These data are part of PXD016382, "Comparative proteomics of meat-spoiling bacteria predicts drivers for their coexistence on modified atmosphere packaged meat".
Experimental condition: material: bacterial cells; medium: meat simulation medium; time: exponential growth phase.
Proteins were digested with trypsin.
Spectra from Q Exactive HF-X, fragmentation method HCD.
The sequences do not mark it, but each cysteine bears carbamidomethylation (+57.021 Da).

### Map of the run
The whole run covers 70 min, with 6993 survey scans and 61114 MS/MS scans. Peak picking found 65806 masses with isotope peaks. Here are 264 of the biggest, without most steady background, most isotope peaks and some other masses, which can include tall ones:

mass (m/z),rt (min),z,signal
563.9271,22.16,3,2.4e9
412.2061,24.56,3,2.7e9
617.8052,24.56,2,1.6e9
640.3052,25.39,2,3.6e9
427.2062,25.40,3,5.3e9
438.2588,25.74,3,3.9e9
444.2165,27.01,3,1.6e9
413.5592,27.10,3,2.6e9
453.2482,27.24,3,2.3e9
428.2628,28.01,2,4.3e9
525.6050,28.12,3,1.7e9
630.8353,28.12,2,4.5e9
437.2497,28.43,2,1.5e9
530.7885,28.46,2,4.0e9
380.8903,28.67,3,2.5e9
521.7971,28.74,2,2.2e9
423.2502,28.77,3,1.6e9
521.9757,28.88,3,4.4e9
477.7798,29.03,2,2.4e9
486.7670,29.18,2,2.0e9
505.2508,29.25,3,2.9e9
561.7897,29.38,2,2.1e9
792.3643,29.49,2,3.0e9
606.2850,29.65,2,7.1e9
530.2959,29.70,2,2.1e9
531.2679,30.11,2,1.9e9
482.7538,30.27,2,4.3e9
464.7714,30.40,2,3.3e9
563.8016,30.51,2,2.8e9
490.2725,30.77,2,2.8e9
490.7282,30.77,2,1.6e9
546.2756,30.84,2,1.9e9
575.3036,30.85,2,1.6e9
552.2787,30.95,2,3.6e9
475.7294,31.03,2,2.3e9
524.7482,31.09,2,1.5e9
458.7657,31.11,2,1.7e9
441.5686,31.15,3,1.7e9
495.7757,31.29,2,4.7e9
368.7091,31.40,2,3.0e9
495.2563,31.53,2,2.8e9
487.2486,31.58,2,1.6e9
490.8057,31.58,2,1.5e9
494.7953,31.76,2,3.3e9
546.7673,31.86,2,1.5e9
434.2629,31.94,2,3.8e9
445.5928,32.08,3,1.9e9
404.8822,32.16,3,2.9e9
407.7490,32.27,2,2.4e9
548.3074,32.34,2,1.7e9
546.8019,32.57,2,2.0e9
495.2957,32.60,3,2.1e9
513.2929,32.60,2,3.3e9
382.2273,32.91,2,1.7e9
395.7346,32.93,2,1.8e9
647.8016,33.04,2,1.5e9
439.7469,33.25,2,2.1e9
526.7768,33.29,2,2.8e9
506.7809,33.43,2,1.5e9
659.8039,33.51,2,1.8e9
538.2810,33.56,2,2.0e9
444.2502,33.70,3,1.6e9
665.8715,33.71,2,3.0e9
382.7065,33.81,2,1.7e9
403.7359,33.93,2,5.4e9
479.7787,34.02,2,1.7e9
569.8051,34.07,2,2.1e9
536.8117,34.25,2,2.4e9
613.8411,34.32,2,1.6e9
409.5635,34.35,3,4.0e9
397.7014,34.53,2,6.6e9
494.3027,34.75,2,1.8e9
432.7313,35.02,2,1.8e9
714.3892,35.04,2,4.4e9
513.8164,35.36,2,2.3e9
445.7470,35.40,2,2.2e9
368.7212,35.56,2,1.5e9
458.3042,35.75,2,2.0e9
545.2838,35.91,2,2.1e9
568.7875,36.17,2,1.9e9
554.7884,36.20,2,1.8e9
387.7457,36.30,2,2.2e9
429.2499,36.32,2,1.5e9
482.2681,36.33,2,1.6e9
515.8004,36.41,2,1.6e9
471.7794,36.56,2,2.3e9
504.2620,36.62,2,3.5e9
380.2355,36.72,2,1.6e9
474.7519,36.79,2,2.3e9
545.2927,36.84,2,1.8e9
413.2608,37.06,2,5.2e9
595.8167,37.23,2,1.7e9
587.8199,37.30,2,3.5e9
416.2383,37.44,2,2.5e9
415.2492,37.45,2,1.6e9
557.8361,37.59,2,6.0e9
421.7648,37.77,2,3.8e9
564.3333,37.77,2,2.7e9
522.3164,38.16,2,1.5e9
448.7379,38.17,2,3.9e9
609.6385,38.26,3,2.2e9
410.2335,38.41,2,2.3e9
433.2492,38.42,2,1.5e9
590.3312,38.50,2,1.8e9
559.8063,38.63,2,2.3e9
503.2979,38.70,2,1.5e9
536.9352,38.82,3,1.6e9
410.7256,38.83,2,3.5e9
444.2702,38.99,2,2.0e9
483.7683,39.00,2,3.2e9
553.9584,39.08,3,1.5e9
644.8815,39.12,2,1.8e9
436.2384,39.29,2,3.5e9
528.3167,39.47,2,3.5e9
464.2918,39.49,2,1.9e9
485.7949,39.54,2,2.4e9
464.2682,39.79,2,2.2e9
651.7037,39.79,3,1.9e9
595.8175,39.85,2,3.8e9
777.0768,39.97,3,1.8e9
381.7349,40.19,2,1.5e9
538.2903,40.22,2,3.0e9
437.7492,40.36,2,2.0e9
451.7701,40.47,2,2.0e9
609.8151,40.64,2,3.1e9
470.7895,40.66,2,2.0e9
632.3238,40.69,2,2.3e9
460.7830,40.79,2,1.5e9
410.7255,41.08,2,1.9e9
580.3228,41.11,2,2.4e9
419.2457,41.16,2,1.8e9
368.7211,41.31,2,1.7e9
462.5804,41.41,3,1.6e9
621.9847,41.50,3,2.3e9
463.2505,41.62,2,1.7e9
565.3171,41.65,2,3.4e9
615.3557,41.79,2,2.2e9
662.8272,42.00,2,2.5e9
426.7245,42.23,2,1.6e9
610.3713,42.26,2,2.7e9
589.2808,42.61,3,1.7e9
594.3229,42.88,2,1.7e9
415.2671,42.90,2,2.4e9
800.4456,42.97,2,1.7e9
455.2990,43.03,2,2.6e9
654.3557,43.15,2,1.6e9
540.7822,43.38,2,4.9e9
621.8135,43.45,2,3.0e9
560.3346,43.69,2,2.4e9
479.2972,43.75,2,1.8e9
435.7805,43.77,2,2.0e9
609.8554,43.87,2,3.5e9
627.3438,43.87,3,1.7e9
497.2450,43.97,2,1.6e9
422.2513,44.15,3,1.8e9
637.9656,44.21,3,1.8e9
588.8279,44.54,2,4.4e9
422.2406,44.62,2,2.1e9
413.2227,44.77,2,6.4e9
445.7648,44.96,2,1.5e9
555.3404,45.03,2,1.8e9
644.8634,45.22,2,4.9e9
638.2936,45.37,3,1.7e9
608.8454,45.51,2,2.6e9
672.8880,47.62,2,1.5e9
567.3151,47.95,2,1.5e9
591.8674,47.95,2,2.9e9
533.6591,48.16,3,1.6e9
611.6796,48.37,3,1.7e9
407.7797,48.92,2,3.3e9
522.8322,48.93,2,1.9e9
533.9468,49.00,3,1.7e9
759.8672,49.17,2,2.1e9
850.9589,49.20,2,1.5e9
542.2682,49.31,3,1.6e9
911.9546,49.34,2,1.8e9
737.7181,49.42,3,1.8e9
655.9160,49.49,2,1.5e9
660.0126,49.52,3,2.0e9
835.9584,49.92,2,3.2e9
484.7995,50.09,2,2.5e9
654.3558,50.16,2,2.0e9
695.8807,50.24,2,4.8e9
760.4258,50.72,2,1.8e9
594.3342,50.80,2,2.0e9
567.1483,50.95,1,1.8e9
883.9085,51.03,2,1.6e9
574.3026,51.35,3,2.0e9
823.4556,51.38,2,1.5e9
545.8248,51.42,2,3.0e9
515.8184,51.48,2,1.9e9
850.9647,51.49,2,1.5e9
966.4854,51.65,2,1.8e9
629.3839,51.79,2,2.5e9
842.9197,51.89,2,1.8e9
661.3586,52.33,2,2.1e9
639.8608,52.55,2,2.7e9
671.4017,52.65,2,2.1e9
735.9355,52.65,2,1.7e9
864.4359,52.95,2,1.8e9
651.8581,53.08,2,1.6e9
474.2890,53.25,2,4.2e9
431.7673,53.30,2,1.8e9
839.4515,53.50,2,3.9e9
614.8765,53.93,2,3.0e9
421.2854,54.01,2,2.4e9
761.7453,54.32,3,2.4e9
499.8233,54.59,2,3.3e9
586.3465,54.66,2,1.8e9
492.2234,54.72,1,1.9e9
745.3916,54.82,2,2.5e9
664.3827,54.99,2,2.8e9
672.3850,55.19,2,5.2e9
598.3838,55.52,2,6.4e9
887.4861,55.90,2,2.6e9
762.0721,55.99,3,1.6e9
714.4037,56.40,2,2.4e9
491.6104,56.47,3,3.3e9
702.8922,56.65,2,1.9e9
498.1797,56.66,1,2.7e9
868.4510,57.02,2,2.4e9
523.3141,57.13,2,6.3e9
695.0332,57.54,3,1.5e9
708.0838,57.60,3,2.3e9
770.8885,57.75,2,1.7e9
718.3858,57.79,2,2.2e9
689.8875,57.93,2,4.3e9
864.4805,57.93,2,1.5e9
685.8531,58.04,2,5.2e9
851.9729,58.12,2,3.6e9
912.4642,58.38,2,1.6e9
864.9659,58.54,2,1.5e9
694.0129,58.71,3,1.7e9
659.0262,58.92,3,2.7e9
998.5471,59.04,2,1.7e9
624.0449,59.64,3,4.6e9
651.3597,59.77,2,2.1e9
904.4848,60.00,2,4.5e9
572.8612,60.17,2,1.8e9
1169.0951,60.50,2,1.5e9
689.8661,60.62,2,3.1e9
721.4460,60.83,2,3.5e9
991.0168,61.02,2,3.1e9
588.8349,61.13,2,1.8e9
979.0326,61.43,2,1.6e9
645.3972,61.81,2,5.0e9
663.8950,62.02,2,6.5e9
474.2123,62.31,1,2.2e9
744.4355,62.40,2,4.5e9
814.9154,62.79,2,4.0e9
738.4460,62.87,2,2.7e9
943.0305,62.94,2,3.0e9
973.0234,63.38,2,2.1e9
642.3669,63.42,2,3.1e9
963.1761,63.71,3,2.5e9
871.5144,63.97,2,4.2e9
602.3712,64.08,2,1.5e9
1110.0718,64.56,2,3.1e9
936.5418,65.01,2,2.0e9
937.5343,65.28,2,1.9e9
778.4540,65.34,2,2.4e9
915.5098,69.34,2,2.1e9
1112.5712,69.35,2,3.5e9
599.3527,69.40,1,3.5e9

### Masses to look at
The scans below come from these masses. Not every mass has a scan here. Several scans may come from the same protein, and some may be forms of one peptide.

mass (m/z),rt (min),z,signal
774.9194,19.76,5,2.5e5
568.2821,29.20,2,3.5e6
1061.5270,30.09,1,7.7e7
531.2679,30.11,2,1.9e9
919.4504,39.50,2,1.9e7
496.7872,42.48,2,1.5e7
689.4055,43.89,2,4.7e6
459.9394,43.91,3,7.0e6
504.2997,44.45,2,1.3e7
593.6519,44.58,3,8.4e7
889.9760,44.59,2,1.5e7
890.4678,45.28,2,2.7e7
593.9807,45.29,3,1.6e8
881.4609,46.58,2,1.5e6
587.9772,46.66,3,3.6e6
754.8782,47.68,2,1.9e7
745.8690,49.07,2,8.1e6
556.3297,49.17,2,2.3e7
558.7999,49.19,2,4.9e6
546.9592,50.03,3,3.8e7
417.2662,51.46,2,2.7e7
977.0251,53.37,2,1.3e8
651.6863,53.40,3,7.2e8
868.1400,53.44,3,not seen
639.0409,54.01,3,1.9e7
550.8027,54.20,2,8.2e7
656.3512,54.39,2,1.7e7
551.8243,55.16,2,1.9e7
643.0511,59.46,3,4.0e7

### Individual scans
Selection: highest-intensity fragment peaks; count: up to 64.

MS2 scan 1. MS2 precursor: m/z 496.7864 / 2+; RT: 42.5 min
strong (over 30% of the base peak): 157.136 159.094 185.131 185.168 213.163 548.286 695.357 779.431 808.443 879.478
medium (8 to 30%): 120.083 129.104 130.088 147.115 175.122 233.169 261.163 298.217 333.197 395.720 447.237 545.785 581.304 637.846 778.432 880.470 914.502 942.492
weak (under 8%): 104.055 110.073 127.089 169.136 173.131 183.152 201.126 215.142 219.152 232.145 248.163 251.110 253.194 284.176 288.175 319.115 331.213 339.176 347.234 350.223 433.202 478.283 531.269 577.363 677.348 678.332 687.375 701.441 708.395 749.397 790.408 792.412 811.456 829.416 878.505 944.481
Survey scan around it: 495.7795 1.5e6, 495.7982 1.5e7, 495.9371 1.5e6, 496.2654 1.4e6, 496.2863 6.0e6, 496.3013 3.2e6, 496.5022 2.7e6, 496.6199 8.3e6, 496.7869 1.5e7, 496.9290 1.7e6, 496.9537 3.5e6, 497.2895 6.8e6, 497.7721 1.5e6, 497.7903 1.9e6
Matched peaks: y6 = 695.357, y5 = 548.286, b2 = 185.131, y7 = 808.443, a2 = 157.136, y8 = 879.478, Imm-F = 120.083, y4 = 447.237, int IF-CO = 233.169, b3 = 298.217, y1 = 175.122, int IF = 261.163, y7-H2O²⁺ = 395.720, y6-H2O = 677.348, y6-NH3 = 678.332, y6-H2O²⁺ = 339.176
Candidate sequences:
  IAIFTGTNR	almost certain
Source protein: LacI family transcriptional regulator (CKN69_04535, A0A2R8A402)

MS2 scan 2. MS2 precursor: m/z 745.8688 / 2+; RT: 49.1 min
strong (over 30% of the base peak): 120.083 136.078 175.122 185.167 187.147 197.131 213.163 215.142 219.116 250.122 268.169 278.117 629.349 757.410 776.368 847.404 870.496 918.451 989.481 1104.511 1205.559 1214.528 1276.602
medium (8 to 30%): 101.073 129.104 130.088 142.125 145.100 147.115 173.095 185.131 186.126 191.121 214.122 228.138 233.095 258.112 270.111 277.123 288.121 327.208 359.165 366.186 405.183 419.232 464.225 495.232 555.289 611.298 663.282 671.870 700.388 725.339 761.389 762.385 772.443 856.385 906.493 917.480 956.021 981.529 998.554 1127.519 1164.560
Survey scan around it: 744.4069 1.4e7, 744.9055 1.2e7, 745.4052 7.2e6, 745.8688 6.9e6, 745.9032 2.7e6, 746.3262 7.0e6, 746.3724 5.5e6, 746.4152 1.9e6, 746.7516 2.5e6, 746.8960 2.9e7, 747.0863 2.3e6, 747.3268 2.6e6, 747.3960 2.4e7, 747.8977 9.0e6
Matched peaks: y8 = 918.451, y7 = 847.404, b2-H2O = 197.131, y9 = 989.481, Imm-F = 120.083, y6 = 776.368, y10 = 1104.511, a2 = 187.147, y12 = 1276.602, y1 = 175.122, b3-H2O = 268.169, y11 = 1205.559, b2 = 215.142, y5 = 663.282, int AAA = 214.122, int AAAI = 327.208, int ATD = 288.121, b6-H2O = 555.289, int ATD-H2O = 270.111, int DAA = 258.112
Candidate sequences:
  LTATDAAAIN[Ammonia-loss]EFDR	more likely than not
Source protein: Small ribosomal subunit protein bS6 (rpsF, A0A2R8A4M3), if the peptide is right

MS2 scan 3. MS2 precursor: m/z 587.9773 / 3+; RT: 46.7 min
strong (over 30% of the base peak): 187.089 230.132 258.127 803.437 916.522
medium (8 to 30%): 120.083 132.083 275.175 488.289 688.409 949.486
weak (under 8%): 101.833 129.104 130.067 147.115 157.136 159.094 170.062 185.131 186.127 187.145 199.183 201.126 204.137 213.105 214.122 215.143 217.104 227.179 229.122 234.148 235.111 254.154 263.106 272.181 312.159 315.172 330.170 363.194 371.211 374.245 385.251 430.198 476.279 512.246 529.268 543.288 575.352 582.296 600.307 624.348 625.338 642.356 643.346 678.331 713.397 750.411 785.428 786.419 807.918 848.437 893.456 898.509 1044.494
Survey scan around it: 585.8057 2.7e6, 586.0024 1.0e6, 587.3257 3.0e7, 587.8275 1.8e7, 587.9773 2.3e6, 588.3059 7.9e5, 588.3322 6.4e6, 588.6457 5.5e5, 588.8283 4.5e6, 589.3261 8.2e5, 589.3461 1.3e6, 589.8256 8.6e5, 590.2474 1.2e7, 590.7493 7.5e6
Matched peaks: y4-NH3²⁺ = 230.132, Imm-F = 120.083, y1-H2O = 129.104, y12²⁺ = 643.346, b2 = 263.106, y2 = 234.148, y14²⁺ = 750.411, a2 = 235.111, y4 = 476.279, y1 = 147.115, y10 = 1044.494, y15²⁺ = 807.918, p-NH3³⁺ = 582.296, y3 = 363.194, y5 = 575.352
Candidate sequences:
  FDTILKDN[Ammonia-loss]GAEVIESK	less likely
Source protein: Small ribosomal subunit protein bS6 (rpsF, A0A2R8A4M3), if the peptide is right

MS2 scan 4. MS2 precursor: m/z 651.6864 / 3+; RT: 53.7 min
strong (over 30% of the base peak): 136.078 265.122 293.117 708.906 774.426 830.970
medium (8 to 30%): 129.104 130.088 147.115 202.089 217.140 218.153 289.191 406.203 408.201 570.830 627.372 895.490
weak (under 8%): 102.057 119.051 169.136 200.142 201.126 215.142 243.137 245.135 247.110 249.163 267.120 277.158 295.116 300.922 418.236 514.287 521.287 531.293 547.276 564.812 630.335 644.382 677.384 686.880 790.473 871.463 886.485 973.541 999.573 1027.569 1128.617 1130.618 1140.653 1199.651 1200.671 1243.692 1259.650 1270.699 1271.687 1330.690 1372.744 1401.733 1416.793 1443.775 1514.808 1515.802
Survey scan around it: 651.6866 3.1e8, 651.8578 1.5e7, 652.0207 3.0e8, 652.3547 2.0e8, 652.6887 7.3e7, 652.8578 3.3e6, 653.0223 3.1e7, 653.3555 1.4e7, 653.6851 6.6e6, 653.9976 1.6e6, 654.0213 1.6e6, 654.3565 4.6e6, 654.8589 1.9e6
Matched peaks: b2 = 293.117, Imm-Y = 136.078, a2 = 265.122, y13²⁺ = 774.426, y14²⁺ = 830.970, y12²⁺ = 708.906, y1 = 147.115, y11²⁺ = 627.372, b3 = 406.203, y2 = 218.153, y15²⁺ = 895.490, y1-H2O = 129.104, y3 = 289.191, int IM-CO = 217.140, y10²⁺ = 570.830, y1-NH3 = 130.088, int IMY = 408.201, int IM = 245.135, y4 = 418.236, y8 = 871.463, int MY = 295.116, int MY-CO = 267.120, Imm-E = 102.057, y2-NH3 = 201.126, y9²⁺ = 514.287, y15-H2O²⁺ = 886.485, y12 = 1416.793, y2-H2O = 200.142, y5 = 547.276, int EI = 243.137, int YI-CO = 249.163, y10 = 1140.653, int YI = 277.158, y9 = 1027.569, int EI-CO = 215.142, int IMYI = 521.287
Candidate sequences:
  YEIMYIIRPNIEEAAK	almost certain
Source protein: Small ribosomal subunit protein bS6 (rpsF, A0A2R8A4M3)

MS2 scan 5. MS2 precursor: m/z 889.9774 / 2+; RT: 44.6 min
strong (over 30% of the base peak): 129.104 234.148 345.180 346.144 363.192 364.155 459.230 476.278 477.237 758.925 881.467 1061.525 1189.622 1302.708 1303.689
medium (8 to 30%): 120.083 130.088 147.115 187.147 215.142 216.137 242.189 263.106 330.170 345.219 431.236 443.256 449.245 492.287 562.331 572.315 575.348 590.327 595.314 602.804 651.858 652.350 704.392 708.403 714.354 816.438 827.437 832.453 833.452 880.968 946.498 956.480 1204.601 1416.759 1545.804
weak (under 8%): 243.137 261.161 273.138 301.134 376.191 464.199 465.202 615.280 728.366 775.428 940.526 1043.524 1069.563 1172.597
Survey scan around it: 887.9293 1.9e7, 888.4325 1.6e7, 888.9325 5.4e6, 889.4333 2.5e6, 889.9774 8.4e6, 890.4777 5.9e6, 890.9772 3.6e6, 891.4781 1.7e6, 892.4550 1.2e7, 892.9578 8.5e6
Matched peaks: y2 = 234.148, b3 = 364.155, y11 = 1189.622, y10 = 1061.525, y3 = 363.192, y14²⁺ = 758.925, y1-H2O = 129.104, y4 = 476.278, y12 = 1302.708, b4-H2O = 459.230, b4 = 477.237, y3-H2O = 345.180, b3-H2O = 346.144, p-NH3²⁺ = 881.467, b2 = 263.106, p-H2O²⁺ = 880.968, a4 = 449.245, y12²⁺ = 651.858, y1 = 147.115, y9 = 946.498, y5 = 575.348, b11 = 1204.601, b11²⁺ = 602.804, b7 = 833.452, b5 = 590.327, y11²⁺ = 595.314, int LK = 242.189, y8 = 832.453, a5 = 562.331, y2-H2O = 216.137, int TI = 215.142, b14 = 1545.804, int DTI = 330.170, b13 = 1416.759, int TI-CO = 187.147, int DTIL = 443.256, y13²⁺ = 708.403, b5-H2O = 572.315, Imm-F = 120.083, y1-NH3 = 130.088, y15²⁺ = 816.438, y6 = 704.392, int IE = 243.137, y11-NH3 = 1172.597, y10-H2O = 1043.524, y7 = 775.428
Candidate sequences:
  FDTILKDNGAEVIESK	almost certain
Source protein: Small ribosomal subunit protein bS6 (rpsF, A0A2R8A4M3)

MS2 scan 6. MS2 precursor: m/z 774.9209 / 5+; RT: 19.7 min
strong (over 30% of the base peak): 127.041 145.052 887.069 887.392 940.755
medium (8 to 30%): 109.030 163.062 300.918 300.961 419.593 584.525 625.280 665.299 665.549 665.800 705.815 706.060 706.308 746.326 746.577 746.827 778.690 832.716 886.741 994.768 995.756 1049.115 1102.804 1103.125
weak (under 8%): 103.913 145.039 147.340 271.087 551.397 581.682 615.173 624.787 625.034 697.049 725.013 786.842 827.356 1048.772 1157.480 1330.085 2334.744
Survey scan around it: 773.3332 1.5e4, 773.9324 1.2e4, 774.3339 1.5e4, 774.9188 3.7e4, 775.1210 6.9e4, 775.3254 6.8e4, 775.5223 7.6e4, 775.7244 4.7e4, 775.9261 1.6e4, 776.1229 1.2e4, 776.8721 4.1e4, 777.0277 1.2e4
Matched peaks: nothing assigned
Candidate sequences: none found

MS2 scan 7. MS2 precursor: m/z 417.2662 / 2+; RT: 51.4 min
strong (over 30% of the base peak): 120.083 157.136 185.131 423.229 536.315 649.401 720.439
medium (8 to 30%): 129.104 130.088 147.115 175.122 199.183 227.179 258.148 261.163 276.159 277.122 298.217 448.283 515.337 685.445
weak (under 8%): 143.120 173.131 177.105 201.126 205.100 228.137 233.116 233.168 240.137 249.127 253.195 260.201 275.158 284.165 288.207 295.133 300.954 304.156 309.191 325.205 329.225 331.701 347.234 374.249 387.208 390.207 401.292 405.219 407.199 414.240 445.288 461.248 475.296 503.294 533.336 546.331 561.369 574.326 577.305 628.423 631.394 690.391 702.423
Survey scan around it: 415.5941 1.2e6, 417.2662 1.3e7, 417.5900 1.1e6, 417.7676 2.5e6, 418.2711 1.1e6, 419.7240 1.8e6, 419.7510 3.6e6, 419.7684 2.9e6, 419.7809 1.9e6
Matched peaks: y5 = 649.401, a2 = 157.136, b2 = 185.131, y4 = 536.315, Imm-F = 120.083, y1 = 147.115, b3 = 298.217, y1-H2O = 129.104, int LI = 227.179, int EF = 277.122, int LI-CO = 199.183, y1-NH3 = 130.088, int FI = 261.163, int FI-CO = 233.168, int IEF = 390.207, int LIEF = 503.294, y2 = 260.201, int EF-CO = 249.127, b5 = 574.326, y5-H2O = 631.394, y5²⁺ = 325.205
Candidate sequences:
  ALIEFIK	about even
Source protein: Transcription-repair-coupling factor (mfd, A0AAW8R9C1), if the peptide is right
Probable second peptide in the scan: FGLNIIR (2+, m/z 416.76): y1 = 175.122, b2 = 205.100, y2 = 288.207, y3 = 401.292, y4 = 515.337, y5 = 628.423, y6 = 685.445

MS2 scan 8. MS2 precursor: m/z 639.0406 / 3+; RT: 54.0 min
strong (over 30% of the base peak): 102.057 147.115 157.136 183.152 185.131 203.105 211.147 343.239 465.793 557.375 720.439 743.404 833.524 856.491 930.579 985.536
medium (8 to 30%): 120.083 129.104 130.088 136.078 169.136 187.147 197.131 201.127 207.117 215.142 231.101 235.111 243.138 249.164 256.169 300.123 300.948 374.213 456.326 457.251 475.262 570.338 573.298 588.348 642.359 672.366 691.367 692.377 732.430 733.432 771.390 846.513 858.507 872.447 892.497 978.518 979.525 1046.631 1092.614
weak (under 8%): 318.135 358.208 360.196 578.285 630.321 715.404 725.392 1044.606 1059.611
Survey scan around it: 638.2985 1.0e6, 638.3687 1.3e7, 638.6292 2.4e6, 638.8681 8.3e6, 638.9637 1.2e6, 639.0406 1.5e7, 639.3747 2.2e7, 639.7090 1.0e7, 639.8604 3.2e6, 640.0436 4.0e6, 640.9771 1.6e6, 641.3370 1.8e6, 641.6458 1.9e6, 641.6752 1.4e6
Matched peaks: y8 = 930.579, y8²⁺ = 465.793, y6 = 720.439, y3 = 343.239, b7 = 743.404, int PL-CO = 183.152, Imm-E = 102.057, int PL = 211.147, int AL = 185.131, b8 = 856.491, int AL-CO = 157.136, y5 = 557.375, y7 = 833.524, y1 = 147.115, b9 = 985.536, Imm-Y = 136.078, b2 = 215.142, y4 = 456.326, y1-H2O = 129.104, b6 = 672.366, int PLYTL = 588.348, int PLYT = 475.262, b2-H2O = 197.131, y1-NH3 = 130.088, b5 = 573.298, a2 = 187.147, int PLY = 374.213, int LE = 243.138, b7-H2O = 725.392, a7 = 715.404
Candidate sequences:
  ITDKDVALEPLYTLPVK	almost certain
Source protein: LacI family transcriptional regulator (CKN69_04535, A0A2R8A402)

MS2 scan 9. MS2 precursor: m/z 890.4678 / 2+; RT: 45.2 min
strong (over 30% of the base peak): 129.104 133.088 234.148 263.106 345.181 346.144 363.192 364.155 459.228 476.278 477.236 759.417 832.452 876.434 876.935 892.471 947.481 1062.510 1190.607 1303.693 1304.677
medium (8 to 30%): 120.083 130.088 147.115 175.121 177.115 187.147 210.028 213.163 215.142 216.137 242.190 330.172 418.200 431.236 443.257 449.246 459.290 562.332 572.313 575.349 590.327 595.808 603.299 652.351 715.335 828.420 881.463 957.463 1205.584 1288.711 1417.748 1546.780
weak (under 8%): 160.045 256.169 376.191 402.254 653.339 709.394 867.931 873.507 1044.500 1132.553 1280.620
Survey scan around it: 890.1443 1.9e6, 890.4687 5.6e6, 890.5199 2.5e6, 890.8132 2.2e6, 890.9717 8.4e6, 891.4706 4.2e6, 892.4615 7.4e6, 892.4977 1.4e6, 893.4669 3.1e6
Compared with scan 5, the neutral mass is about 0.98 Da heavier. Shared peaks include scan 5's b4, b5, y1, y2, y3, y4, y5 and y8. Moved by the same mass, divided by the ion's charge: scan 5's b11 to 1205.584, b11²⁺ to 603.299, b13 to 1417.748, b14 to 1546.780, y9 to 947.481.
Matched peaks: b3 = 364.155, y2 = 234.148, y10 = 1062.510, y11 = 1190.607, y1-H2O = 129.104, y3 = 363.192, b4-H2O = 459.228, y8 = 832.452, b3-H2O = 346.144, b4 = 477.236, y4 = 476.278, y9 = 947.481, y12 = 1303.693, y3-H2O = 345.181, y14²⁺ = 759.417, b2 = 263.106, a4 = 449.246, y1 = 147.115, p-H2O²⁺ = 881.463, int LK = 242.190, y12²⁺ = 652.351, b5 = 590.327, y5 = 575.349, a5 = 562.332, b11 = 1205.584, y2-H2O = 216.137, int TI = 215.142, int TI-CO = 187.147, b5-H2O = 572.313, int DTI = 330.172, y1-NH3 = 130.088, y11²⁺ = 595.808, int DTIL = 443.257, Imm-F = 120.083, b11²⁺ = 603.299, b13 = 1417.748, b14 = 1546.780, int VI = 213.163, y10-H2O = 1044.500
Candidate sequences:
  FDTILKDN[Deamidated]GAEVIESK	almost certain
Source protein: Small ribosomal subunit protein bS6 (rpsF, A0A2R8A4M3)

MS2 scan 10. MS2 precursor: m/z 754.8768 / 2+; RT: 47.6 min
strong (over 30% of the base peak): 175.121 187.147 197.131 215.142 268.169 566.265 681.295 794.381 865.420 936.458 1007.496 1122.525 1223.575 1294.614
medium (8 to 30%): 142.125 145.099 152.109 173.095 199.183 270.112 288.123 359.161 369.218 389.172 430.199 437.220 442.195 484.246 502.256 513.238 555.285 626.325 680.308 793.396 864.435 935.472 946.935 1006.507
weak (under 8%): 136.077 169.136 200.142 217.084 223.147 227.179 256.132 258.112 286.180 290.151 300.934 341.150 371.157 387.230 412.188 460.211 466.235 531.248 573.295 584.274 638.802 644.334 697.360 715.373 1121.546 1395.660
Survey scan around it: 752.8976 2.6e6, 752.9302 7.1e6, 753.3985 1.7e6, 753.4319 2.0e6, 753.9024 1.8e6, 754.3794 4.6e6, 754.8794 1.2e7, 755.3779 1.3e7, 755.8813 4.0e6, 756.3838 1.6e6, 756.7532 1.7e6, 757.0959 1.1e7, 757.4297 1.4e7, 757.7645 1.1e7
Matched peaks: y7 = 865.420, y8 = 936.458, b2-H2O = 197.131, y9 = 1007.496, y10 = 1122.525, b2 = 215.142, y6 = 794.381, b3-H2O = 268.169, a2 = 187.147, y5 = 681.295, y12 = 1294.614, y11 = 1223.575, y1 = 175.121, y4 = 566.265, int ATD = 288.123, int TA = 173.095, int ATDA = 359.161, y3 = 437.220, int ATD-H2O = 270.112, b5-H2O = 484.246, int TA-CO = 145.099, b6-H2O = 555.285, b5 = 502.256, int TATD = 389.172, b4-H2O = 369.218, b7-H2O = 626.325, b4 = 387.230, y13 = 1395.660, int TD = 217.084, int DAA = 258.112, b6 = 573.295, y2 = 290.151, b3 = 286.180, b8-H2O = 697.360, b7 = 644.334, b8 = 715.373, y12-H2O²⁺ = 638.802
Candidate sequences:
  LTATDAAAIN[Deamidated]EFDR	almost certain
Source protein: Small ribosomal subunit protein bS6 (rpsF, A0A2R8A4M3)

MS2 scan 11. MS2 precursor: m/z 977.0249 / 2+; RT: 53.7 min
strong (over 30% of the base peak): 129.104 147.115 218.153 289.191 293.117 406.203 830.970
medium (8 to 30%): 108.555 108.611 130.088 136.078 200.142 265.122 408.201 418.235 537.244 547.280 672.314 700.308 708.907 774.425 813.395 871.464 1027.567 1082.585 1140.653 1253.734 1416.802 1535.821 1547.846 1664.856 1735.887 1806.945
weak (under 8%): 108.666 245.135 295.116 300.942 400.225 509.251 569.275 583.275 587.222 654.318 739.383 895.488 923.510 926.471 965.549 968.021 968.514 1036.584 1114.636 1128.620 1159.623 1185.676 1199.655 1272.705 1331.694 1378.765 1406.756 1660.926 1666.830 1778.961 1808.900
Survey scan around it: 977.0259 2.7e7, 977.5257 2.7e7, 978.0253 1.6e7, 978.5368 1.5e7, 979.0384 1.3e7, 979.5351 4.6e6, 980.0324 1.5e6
The same neutral mass as scan 4, in a different charge state and at about the same time. Shared peaks include scan 4's y8, y9, y10, y12, y12²⁺, y13²⁺, y14²⁺ and y15²⁺.
Matched peaks: b2 = 293.117, b3 = 406.203, y2 = 218.153, y1 = 147.115, y3 = 289.191, y1-H2O = 129.104, y14²⁺ = 830.970, b8 = 1082.585, y4 = 418.235, y8 = 871.464, a2 = 265.122, y10 = 1140.653, y12 = 1416.802, y1-NH3 = 130.088, y11 = 1253.734, y9 = 1027.567, Imm-Y = 136.078, b4 = 537.244, b13 = 1664.856, y13 = 1547.846, b5 = 700.308, y13²⁺ = 774.425, b12 = 1535.821, b15 = 1806.945, b14 = 1735.887, b6 = 813.395, y5 = 547.280, y12²⁺ = 708.907, a5 = 672.314, int IMY = 408.201, y2-H2O = 200.142, y4-H2O = 400.225, p-NH3²⁺ = 968.514, y15²⁺ = 895.488, y14 = 1660.926, a4 = 509.251, int IM = 245.135, int PNIEEA = 654.318, int MY = 295.116, p-H2O²⁺ = 968.021
Candidate sequences:
  YEIMYIIRPNIEEAAK	almost certain
Source protein: Small ribosomal subunit protein bS6 (rpsF, A0A2R8A4M3)

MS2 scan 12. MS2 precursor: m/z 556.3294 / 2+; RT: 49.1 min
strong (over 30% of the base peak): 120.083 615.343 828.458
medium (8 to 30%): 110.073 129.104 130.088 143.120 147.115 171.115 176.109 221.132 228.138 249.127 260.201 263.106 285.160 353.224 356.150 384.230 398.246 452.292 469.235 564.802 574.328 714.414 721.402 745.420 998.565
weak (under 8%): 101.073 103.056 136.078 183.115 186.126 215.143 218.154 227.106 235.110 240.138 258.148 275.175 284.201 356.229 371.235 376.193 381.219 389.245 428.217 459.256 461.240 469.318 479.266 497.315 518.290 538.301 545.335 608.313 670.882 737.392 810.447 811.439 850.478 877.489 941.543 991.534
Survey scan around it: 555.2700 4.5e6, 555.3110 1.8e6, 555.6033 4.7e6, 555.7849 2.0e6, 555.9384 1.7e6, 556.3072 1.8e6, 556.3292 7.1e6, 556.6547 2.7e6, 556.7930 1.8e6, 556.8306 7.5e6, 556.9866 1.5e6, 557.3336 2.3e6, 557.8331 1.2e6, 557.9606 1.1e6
Matched peaks: y5 = 615.343, y7 = 828.458, y9 = 998.565, y6 = 714.414, b2 = 171.115, y1 = 147.115, int PEE = 356.150, y1-H2O = 129.104, a2 = 143.120, int PEEL = 469.235, int GLN = 285.160, y2 = 260.201, b4 = 398.246, y1-NH3 = 130.088, int GLNV = 384.230, y3 = 389.245, b3 = 284.201, y8 = 941.543, b5 = 497.315, b4-NH3 = 381.219, y7-H2O = 810.447, a5 = 469.318, y3-H2O = 371.235, y4 = 518.290
Candidate sequences:
  LGLNVPEELK	almost certain
Source protein: LacI family transcriptional regulator (CKN69_04535, A0A2R8A402)
Probable second peptide in the scan: FDLYLADQK (2+, m/z 556.79): b2 = 263.106, y2 = 275.175, b3 = 376.193, y4 = 461.240, y5 = 574.328, y6 = 737.392, y7 = 850.478

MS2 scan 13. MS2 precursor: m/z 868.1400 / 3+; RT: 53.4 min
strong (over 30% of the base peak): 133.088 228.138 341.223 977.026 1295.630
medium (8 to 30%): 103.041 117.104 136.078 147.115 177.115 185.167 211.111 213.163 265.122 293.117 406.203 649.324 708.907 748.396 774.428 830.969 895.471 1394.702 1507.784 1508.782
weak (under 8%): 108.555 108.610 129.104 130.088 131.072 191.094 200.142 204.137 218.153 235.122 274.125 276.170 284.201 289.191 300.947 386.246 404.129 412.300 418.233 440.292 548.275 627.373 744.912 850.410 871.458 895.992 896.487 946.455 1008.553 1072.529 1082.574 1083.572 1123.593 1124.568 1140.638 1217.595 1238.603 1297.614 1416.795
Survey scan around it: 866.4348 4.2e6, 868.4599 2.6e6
Matched peaks: y16²⁺ = 977.026, y14²⁺ = 830.969, Imm-Y = 136.078, y13²⁺ = 774.428, y12²⁺ = 708.907, int YEI = 406.203, y1 = 147.115, y3 = 289.191, y2 = 218.153, y1-H2O = 129.104, y8 = 871.458, y2-H2O = 200.142, y11²⁺ = 627.373, y4 = 418.233, y1-NH3 = 130.088, b18-H2O²⁺ = 1082.574, y12 = 1416.795
Candidate sequences:
  MSQTAKYEIMYIIRPNIEEAAK isolated at M+3	highly likely
Source protein: Small ribosomal subunit protein bS6 (rpsF, A0A2R8A4M3)

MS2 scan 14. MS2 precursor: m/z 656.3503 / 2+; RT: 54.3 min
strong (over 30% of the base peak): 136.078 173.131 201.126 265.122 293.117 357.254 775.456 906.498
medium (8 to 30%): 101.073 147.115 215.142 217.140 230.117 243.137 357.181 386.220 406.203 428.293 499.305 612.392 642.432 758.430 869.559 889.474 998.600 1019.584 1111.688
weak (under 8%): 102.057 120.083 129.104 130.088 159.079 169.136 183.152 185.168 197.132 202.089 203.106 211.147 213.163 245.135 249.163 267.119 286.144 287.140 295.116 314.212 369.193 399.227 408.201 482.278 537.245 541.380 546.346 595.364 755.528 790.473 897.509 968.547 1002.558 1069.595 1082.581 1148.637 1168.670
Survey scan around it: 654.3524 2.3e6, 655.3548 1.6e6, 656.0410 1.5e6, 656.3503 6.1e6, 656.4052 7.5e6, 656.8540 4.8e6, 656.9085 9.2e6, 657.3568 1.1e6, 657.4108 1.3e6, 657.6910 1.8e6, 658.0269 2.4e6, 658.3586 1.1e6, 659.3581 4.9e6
Relative to scan 11, the neutral mass is about 641.35 Da lighter. Shared peaks include scan 11's b2, b3, b4 and b8. Moved by the same mass: that scan's y8 to 230.117 (y2 here), y9 to 386.220 (y3 here), y10 to 499.305 (y4 here), y11 to 612.392 (y5 here), y12 to 775.456 (y6 here).
Matched peaks: b2 = 293.117, y6 = 775.456, a2 = 265.122, Imm-Y = 136.078, y7 = 906.498, y8 = 1019.584, y5 = 612.392, b3 = 406.203, y4 = 499.305, y2 = 230.117, y3 = 386.220, int IM-CO = 217.140, int EI-CO = 215.142, int EI = 243.137, y7-NH3 = 889.474, y6-NH3 = 758.430, int IMY = 408.201, int IM = 245.135, y4-NH3 = 482.278, int MY = 295.116, y8-NH3 = 1002.558, int MY-CO = 267.119, y5-NH3 = 595.364, b8 = 1082.581, y9 = 1148.637, b4 = 537.245, int YIIR = 546.346, y3-NH3 = 369.193, Imm-E = 102.057
Candidate sequences:
  YEIMYIIRPN	almost certain
Source protein: Small ribosomal subunit protein bS6 (rpsF, A0A2R8A4M3)

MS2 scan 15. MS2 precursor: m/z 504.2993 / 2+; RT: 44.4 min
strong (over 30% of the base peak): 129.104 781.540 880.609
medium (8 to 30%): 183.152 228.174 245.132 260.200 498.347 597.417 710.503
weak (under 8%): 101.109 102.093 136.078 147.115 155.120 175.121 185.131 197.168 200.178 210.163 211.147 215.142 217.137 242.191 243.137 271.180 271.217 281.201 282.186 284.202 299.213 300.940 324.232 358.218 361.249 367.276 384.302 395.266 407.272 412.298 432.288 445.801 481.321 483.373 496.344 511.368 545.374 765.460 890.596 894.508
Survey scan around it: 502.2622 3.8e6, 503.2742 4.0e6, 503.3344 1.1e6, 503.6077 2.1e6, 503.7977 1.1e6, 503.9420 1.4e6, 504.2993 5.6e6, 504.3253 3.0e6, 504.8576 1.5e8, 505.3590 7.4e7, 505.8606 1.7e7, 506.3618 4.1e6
Matched peaks: y1-H2O = 129.104, y2 = 260.200, a2 = 215.142, Imm-K = 101.109, y7 = 765.460, y1 = 147.115, b2 = 243.137, y8 = 894.508, Imm-Y = 136.078, y5 = 545.374, y2-H2O = 242.191, y3 = 361.249, y4 = 432.288
Candidate sequences:
  LEGYLATIK	highly likely
Source protein: LacI family transcriptional regulator (CKN69_04535, A0A2R8A402)

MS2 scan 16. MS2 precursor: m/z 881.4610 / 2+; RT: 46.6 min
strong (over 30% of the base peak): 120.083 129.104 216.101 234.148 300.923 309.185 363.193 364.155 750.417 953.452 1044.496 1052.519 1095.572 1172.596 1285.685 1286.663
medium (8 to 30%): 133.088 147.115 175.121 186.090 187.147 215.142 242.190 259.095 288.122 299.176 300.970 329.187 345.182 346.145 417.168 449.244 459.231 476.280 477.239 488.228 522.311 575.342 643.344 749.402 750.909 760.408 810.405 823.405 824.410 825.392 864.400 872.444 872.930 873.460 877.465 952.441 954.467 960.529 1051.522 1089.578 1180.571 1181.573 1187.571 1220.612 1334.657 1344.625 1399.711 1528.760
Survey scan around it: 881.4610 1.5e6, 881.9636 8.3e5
Relative to scan 5, the neutral mass is about 17.03 Da lighter. The peaks in common include that scan's b3, b4, y1, y2, y3, y4 and y5. Moved by the same mass: that scan's b11 to 1187.571, b13 to 1399.711, b14 to 1528.760, y10 to 1044.496, y11 to 1172.596.
Matched peaks: y2 = 234.148, y11 = 1172.596, y10 = 1044.496, b3 = 364.155, y12 = 1285.685, y1-H2O = 129.104, y14²⁺ = 750.417, b12 = 1286.663, y3 = 363.193, Imm-F = 120.083, b4 = 477.239, y1 = 147.115, p-NH3²⁺ = 872.930, b3-H2O = 346.145, p-H2O²⁺ = 872.444, y4 = 476.280, b4-H2O = 459.231, b11 = 1187.571, y3-H2O = 345.182, y12²⁺ = 643.344, a4 = 449.244, b14 = 1528.760, b13 = 1399.711, y5 = 575.342
Candidate sequences:
  FDTILKDN[Ammonia-loss]GAEVIESK	more likely than not
Source protein: Small ribosomal subunit protein bS6 (rpsF, A0A2R8A4M3), if the peptide is right

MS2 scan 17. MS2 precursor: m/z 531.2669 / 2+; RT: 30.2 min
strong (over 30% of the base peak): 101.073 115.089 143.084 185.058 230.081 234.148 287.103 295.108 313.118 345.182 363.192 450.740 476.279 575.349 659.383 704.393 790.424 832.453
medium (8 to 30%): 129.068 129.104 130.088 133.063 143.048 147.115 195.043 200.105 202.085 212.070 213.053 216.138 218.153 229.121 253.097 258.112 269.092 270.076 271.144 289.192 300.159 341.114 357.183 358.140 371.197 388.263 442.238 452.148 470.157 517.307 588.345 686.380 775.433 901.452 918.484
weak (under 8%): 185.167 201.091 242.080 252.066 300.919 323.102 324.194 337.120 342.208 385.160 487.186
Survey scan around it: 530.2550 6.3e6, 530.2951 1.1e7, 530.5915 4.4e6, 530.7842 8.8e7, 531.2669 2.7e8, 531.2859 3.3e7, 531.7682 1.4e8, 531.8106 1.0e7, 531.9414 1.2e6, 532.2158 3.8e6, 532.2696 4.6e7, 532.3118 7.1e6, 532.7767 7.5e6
Against scan 5, this peptide measures about 717.42 Da lighter. The peaks in common include that scan's y1, y2, y3, y4, y5, y6, y7 and y8. Shifted by that mass: scan 5's b11 to 487.186 (b5 here).
Matched peaks: y6 = 704.393, y8 = 832.453, y2 = 234.148, y4 = 476.279, y5 = 575.349, b2 = 230.081, int GA-CO = 101.073, b3 = 287.103, y3 = 363.192, y3-H2O = 345.182, b4-NH3 = 341.114, b2-NH3 = 213.053, y7 = 775.433, y1 = 147.115, y6-H2O = 686.380, y1-H2O = 129.104, a2 = 202.085, b3-NH3 = 270.076, b5-NH3 = 470.157, b2-H2O = 212.070, b3-H2O = 269.092, int GAEV = 357.183, int GAE = 258.112, int GA = 129.068, y2-H2O = 216.138, int AEV = 300.159, y1-NH3 = 130.088, b4 = 358.140, int EV = 229.121, int AE = 201.091, int EVI = 342.208, int EVI-H2O = 324.194, b5 = 487.186
Candidate sequences:
  DNGAEVIESK	almost certain
Source protein: Small ribosomal subunit protein bS6 (rpsF, A0A2R8A4M3)

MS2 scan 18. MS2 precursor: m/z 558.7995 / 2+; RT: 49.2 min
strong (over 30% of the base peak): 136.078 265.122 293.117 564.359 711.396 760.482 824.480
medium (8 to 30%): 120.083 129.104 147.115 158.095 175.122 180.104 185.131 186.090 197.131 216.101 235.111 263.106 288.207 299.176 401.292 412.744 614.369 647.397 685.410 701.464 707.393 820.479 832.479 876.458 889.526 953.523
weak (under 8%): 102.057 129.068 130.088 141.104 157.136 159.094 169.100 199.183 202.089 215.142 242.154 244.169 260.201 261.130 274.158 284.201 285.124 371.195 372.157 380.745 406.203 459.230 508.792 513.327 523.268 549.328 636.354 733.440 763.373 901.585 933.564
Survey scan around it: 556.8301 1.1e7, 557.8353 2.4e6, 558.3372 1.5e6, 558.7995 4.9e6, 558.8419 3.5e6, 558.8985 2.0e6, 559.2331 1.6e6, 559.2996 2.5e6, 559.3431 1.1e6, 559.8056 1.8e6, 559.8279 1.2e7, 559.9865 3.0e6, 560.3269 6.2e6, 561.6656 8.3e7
Compared with scan 14, this peptide measures about 195.10 Da lighter. Shared peaks include that scan's b2 and b3. Shifted by that mass: that scan's y7 to 711.396 (y5 here), y8 to 824.480 (y6 here), y9 to 953.523 (y7 here).
Matched peaks: Imm-Y = 136.078, a2 = 265.122, b2 = 293.117, y6-CH4SO = 760.482, y4 = 564.359, y6 = 824.480, y5 = 711.396, y1 = 175.122, y5-CH4SO = 647.397, y7 = 953.523, y7-CH4SO = 889.526, y2 = 288.207, y3 = 401.292, y1-NH3 = 158.095, y6²⁺ = 412.744, y6-CH4SO²⁺ = 380.745, b3 = 406.203, Imm-E = 102.057, int IM[Oxidation] = 261.130
Candidate sequences:
  YEIM[Oxidation]YIIR	almost certain
Source protein: Small ribosomal subunit protein bS6 (rpsF, A0A2R8A4M3)

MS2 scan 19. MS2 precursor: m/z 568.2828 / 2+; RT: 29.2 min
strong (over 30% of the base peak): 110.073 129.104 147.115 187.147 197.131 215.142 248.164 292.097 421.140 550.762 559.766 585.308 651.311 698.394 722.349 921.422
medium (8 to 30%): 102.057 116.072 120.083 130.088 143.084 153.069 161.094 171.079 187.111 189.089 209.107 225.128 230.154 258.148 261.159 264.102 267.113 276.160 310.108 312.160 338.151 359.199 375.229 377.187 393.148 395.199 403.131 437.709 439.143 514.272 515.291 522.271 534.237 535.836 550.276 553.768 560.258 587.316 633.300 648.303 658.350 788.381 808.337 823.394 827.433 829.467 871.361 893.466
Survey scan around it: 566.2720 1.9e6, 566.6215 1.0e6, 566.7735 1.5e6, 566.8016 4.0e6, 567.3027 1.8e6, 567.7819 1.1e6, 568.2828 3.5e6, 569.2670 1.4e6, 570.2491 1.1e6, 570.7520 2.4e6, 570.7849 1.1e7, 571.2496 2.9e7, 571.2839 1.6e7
Matched peaks: a2 = 187.147, p-NH3²⁺ = 559.766, y1-H2O = 129.104, b2 = 215.142, y8 = 921.422, y1 = 147.115, b2-H2O = 197.131, y1-NH3 = 130.088, y7 = 808.337, y6 = 648.303, y2 = 261.159
Candidate sequences:
  TILCNSADNK	almost certain
Source protein: LacI family transcriptional regulator (CKN69_04535, A0A2R8A402)

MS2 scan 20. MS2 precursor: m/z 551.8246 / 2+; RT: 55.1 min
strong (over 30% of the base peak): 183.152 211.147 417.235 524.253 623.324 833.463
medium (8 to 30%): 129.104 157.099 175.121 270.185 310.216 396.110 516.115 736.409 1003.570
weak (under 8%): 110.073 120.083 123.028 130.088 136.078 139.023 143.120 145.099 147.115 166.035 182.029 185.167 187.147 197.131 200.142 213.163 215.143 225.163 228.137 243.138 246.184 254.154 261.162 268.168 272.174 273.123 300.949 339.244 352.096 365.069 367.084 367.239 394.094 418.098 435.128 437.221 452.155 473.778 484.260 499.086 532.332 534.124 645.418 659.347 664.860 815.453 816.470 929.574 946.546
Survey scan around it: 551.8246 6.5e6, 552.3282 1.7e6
Matched peaks: y7 = 833.463, y5 = 623.324, y7²⁺ = 417.235, int LP-CO = 183.152, int LP = 211.147, y4 = 524.253, y6 = 736.409, y1 = 175.121, b2 = 157.099, y9 = 1003.570, int PIV = 310.216, b3 = 270.185, a2 = 129.104, y3 = 437.221, Imm-F = 120.083, b4 = 367.239, y8²⁺ = 473.778, int IV-CO = 185.167, y8 = 946.546, int GLP = 268.168, y2-NH3 = 273.123, a4 = 339.244, int IV = 213.163, y7-H2O = 815.453, int PIVSFD = 659.347
Candidate sequences:
  VGLPIVSFDR	almost certain
Source protein: LacI family transcriptional regulator (CKN69_04535, A0A2R8A402)

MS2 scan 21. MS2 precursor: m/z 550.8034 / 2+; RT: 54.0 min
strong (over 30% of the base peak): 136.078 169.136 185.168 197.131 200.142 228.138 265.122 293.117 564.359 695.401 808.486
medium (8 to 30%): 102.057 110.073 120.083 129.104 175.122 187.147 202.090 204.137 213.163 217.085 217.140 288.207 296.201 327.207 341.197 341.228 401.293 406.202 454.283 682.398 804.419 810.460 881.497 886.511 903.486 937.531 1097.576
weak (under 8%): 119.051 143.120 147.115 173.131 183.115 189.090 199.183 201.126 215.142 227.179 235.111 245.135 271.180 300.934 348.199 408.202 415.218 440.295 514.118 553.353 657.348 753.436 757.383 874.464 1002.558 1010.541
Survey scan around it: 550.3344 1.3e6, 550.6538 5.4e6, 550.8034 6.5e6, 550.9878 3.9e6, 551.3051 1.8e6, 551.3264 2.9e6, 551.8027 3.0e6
Compared with scan 18, the neutral mass is about 15.99 Da lighter. Recurring here: scan 18's b2, b3, y1, y2, y3 and y4. Shifted by that mass: scan 18's y5 to 695.401, y6 to 808.486, y7 to 937.531.
Matched peaks: Imm-Y = 136.078, y6 = 808.486, a2 = 265.122, b2 = 293.117, y5 = 695.401, y4 = 564.359, y7 = 937.531, y1 = 175.122, y3 = 401.293, y2 = 288.207, b3 = 406.202, Imm-E = 102.057, int IM-CO = 217.140, int IMY = 408.202, int II-CO = 199.183, int II = 227.179, y2-NH3 = 271.180, int IM = 245.135
Candidate sequences:
  YEIMYIIR	almost certain
Source protein: Small ribosomal subunit protein bS6 (rpsF, A0A2R8A4M3)

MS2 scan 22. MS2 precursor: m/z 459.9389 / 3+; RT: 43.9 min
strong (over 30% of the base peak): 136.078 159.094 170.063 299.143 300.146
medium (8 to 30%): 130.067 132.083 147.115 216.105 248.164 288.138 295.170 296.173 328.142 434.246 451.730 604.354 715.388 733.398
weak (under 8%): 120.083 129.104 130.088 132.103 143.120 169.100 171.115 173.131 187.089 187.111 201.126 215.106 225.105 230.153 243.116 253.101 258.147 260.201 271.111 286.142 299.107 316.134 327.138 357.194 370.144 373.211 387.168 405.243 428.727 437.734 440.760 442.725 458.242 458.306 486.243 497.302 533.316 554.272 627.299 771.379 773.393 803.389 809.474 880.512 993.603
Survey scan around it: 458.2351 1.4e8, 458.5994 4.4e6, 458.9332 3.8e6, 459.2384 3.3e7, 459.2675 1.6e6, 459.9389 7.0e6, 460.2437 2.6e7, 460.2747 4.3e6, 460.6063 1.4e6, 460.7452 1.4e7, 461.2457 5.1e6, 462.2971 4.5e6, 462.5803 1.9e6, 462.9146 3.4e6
Matched peaks: y1 = 147.115, y1-H2O = 129.104, y9 = 880.512, y1-NH3 = 130.088, y8 = 809.474, y9²⁺ = 440.760, y10²⁺ = 497.302, a2 = 187.111, y2 = 260.201, b2 = 215.106, y10 = 993.603, y8²⁺ = 405.243
Candidate sequences:
  VDGIIAGAHNLGIK	highly likely
Source protein: LacI family transcriptional regulator (CKN69_04535, A0A2R8A402)
Probable second peptide in the scan: WEAVWTK (2+, m/z 460.24): y2 = 248.164, b2 = 316.134, b3 = 387.168, y3 = 434.246, b4 = 486.243, y4 = 533.316, y5 = 604.354, y6 = 733.398

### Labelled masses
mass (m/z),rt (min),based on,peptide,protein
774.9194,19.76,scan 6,not assigned,-
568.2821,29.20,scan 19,TILCNSADNK,LacI family transcriptional regulator (A0A2R8A402)
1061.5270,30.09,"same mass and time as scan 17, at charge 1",DNGAEVIESK,rpsF
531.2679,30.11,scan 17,DNGAEVIESK,rpsF
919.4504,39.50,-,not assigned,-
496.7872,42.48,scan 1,IAIFTGTNR,LacI family transcriptional regulator (A0A2R8A402)
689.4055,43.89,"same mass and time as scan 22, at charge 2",VDGIIAGAHNLGIK,LacI family transcriptional regulator (A0A2R8A402)
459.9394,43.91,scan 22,VDGIIAGAHNLGIK,LacI family transcriptional regulator (A0A2R8A402)
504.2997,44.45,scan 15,LEGYLATIK,LacI family transcriptional regulator (A0A2R8A402)
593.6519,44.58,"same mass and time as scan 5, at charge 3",FDTILKDNGAEVIESK,rpsF
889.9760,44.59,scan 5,FDTILKDNGAEVIESK,rpsF
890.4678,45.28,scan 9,FDTILKDN[Deamidated]GAEVIESK,rpsF
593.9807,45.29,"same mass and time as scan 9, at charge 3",FDTILKDN[Deamidated]GAEVIESK,rpsF
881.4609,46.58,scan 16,FDTILKDN[Ammonia-loss]GAEVIESK (uncertain),"rpsF, if the peptide is right"
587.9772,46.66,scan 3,FDTILKDN[Ammonia-loss]GAEVIESK (only a guess),"rpsF, if the peptide is right"
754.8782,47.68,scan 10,LTATDAAAIN[Deamidated]EFDR,rpsF
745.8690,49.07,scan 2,LTATDAAAIN[Ammonia-loss]EFDR (uncertain),"rpsF, if the peptide is right"
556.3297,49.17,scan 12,LGLNVPEELK,LacI family transcriptional regulator (A0A2R8A402)
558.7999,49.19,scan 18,YEIM[Oxidation]YIIR,rpsF
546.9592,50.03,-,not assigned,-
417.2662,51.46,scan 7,ALIEFIK (uncertain),"mfd, if the peptide is right"
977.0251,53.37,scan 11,YEIMYIIRPNIEEAAK,rpsF
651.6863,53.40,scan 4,YEIMYIIRPNIEEAAK,rpsF
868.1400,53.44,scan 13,MSQTAKYEIMYIIRPNIEEAAK isolated at M+3,rpsF
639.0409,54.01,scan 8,ITDKDVALEPLYTLPVK,LacI family transcriptional regulator (A0A2R8A402)
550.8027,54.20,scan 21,YEIMYIIR,rpsF
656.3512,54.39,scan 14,YEIMYIIRPN,rpsF
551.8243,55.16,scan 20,VGLPIVSFDR,LacI family transcriptional regulator (A0A2R8A402)
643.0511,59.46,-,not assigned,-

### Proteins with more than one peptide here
- Scans 1, 8, 12, 15, 19, 20 and 22: 7 peptides of LacI family transcriptional regulator (CKN69_04535, A0A2R8A402). These scans cover residues 93-102, 117-130, 135-144, 176-184, 193-201, 255-264 and 303-319 of its 326 residues.
- Scans 4, 5, 9, 10, 11, 13, 14, 17, 18 and 21: 7 peptides of Small ribosomal subunit protein bS6 (rpsF, A0A2R8A4M3). These scans cover residues 1-22, 29-44 and 68-81 of its 99 residues. Scans 2, 3 and 16 may belong here too.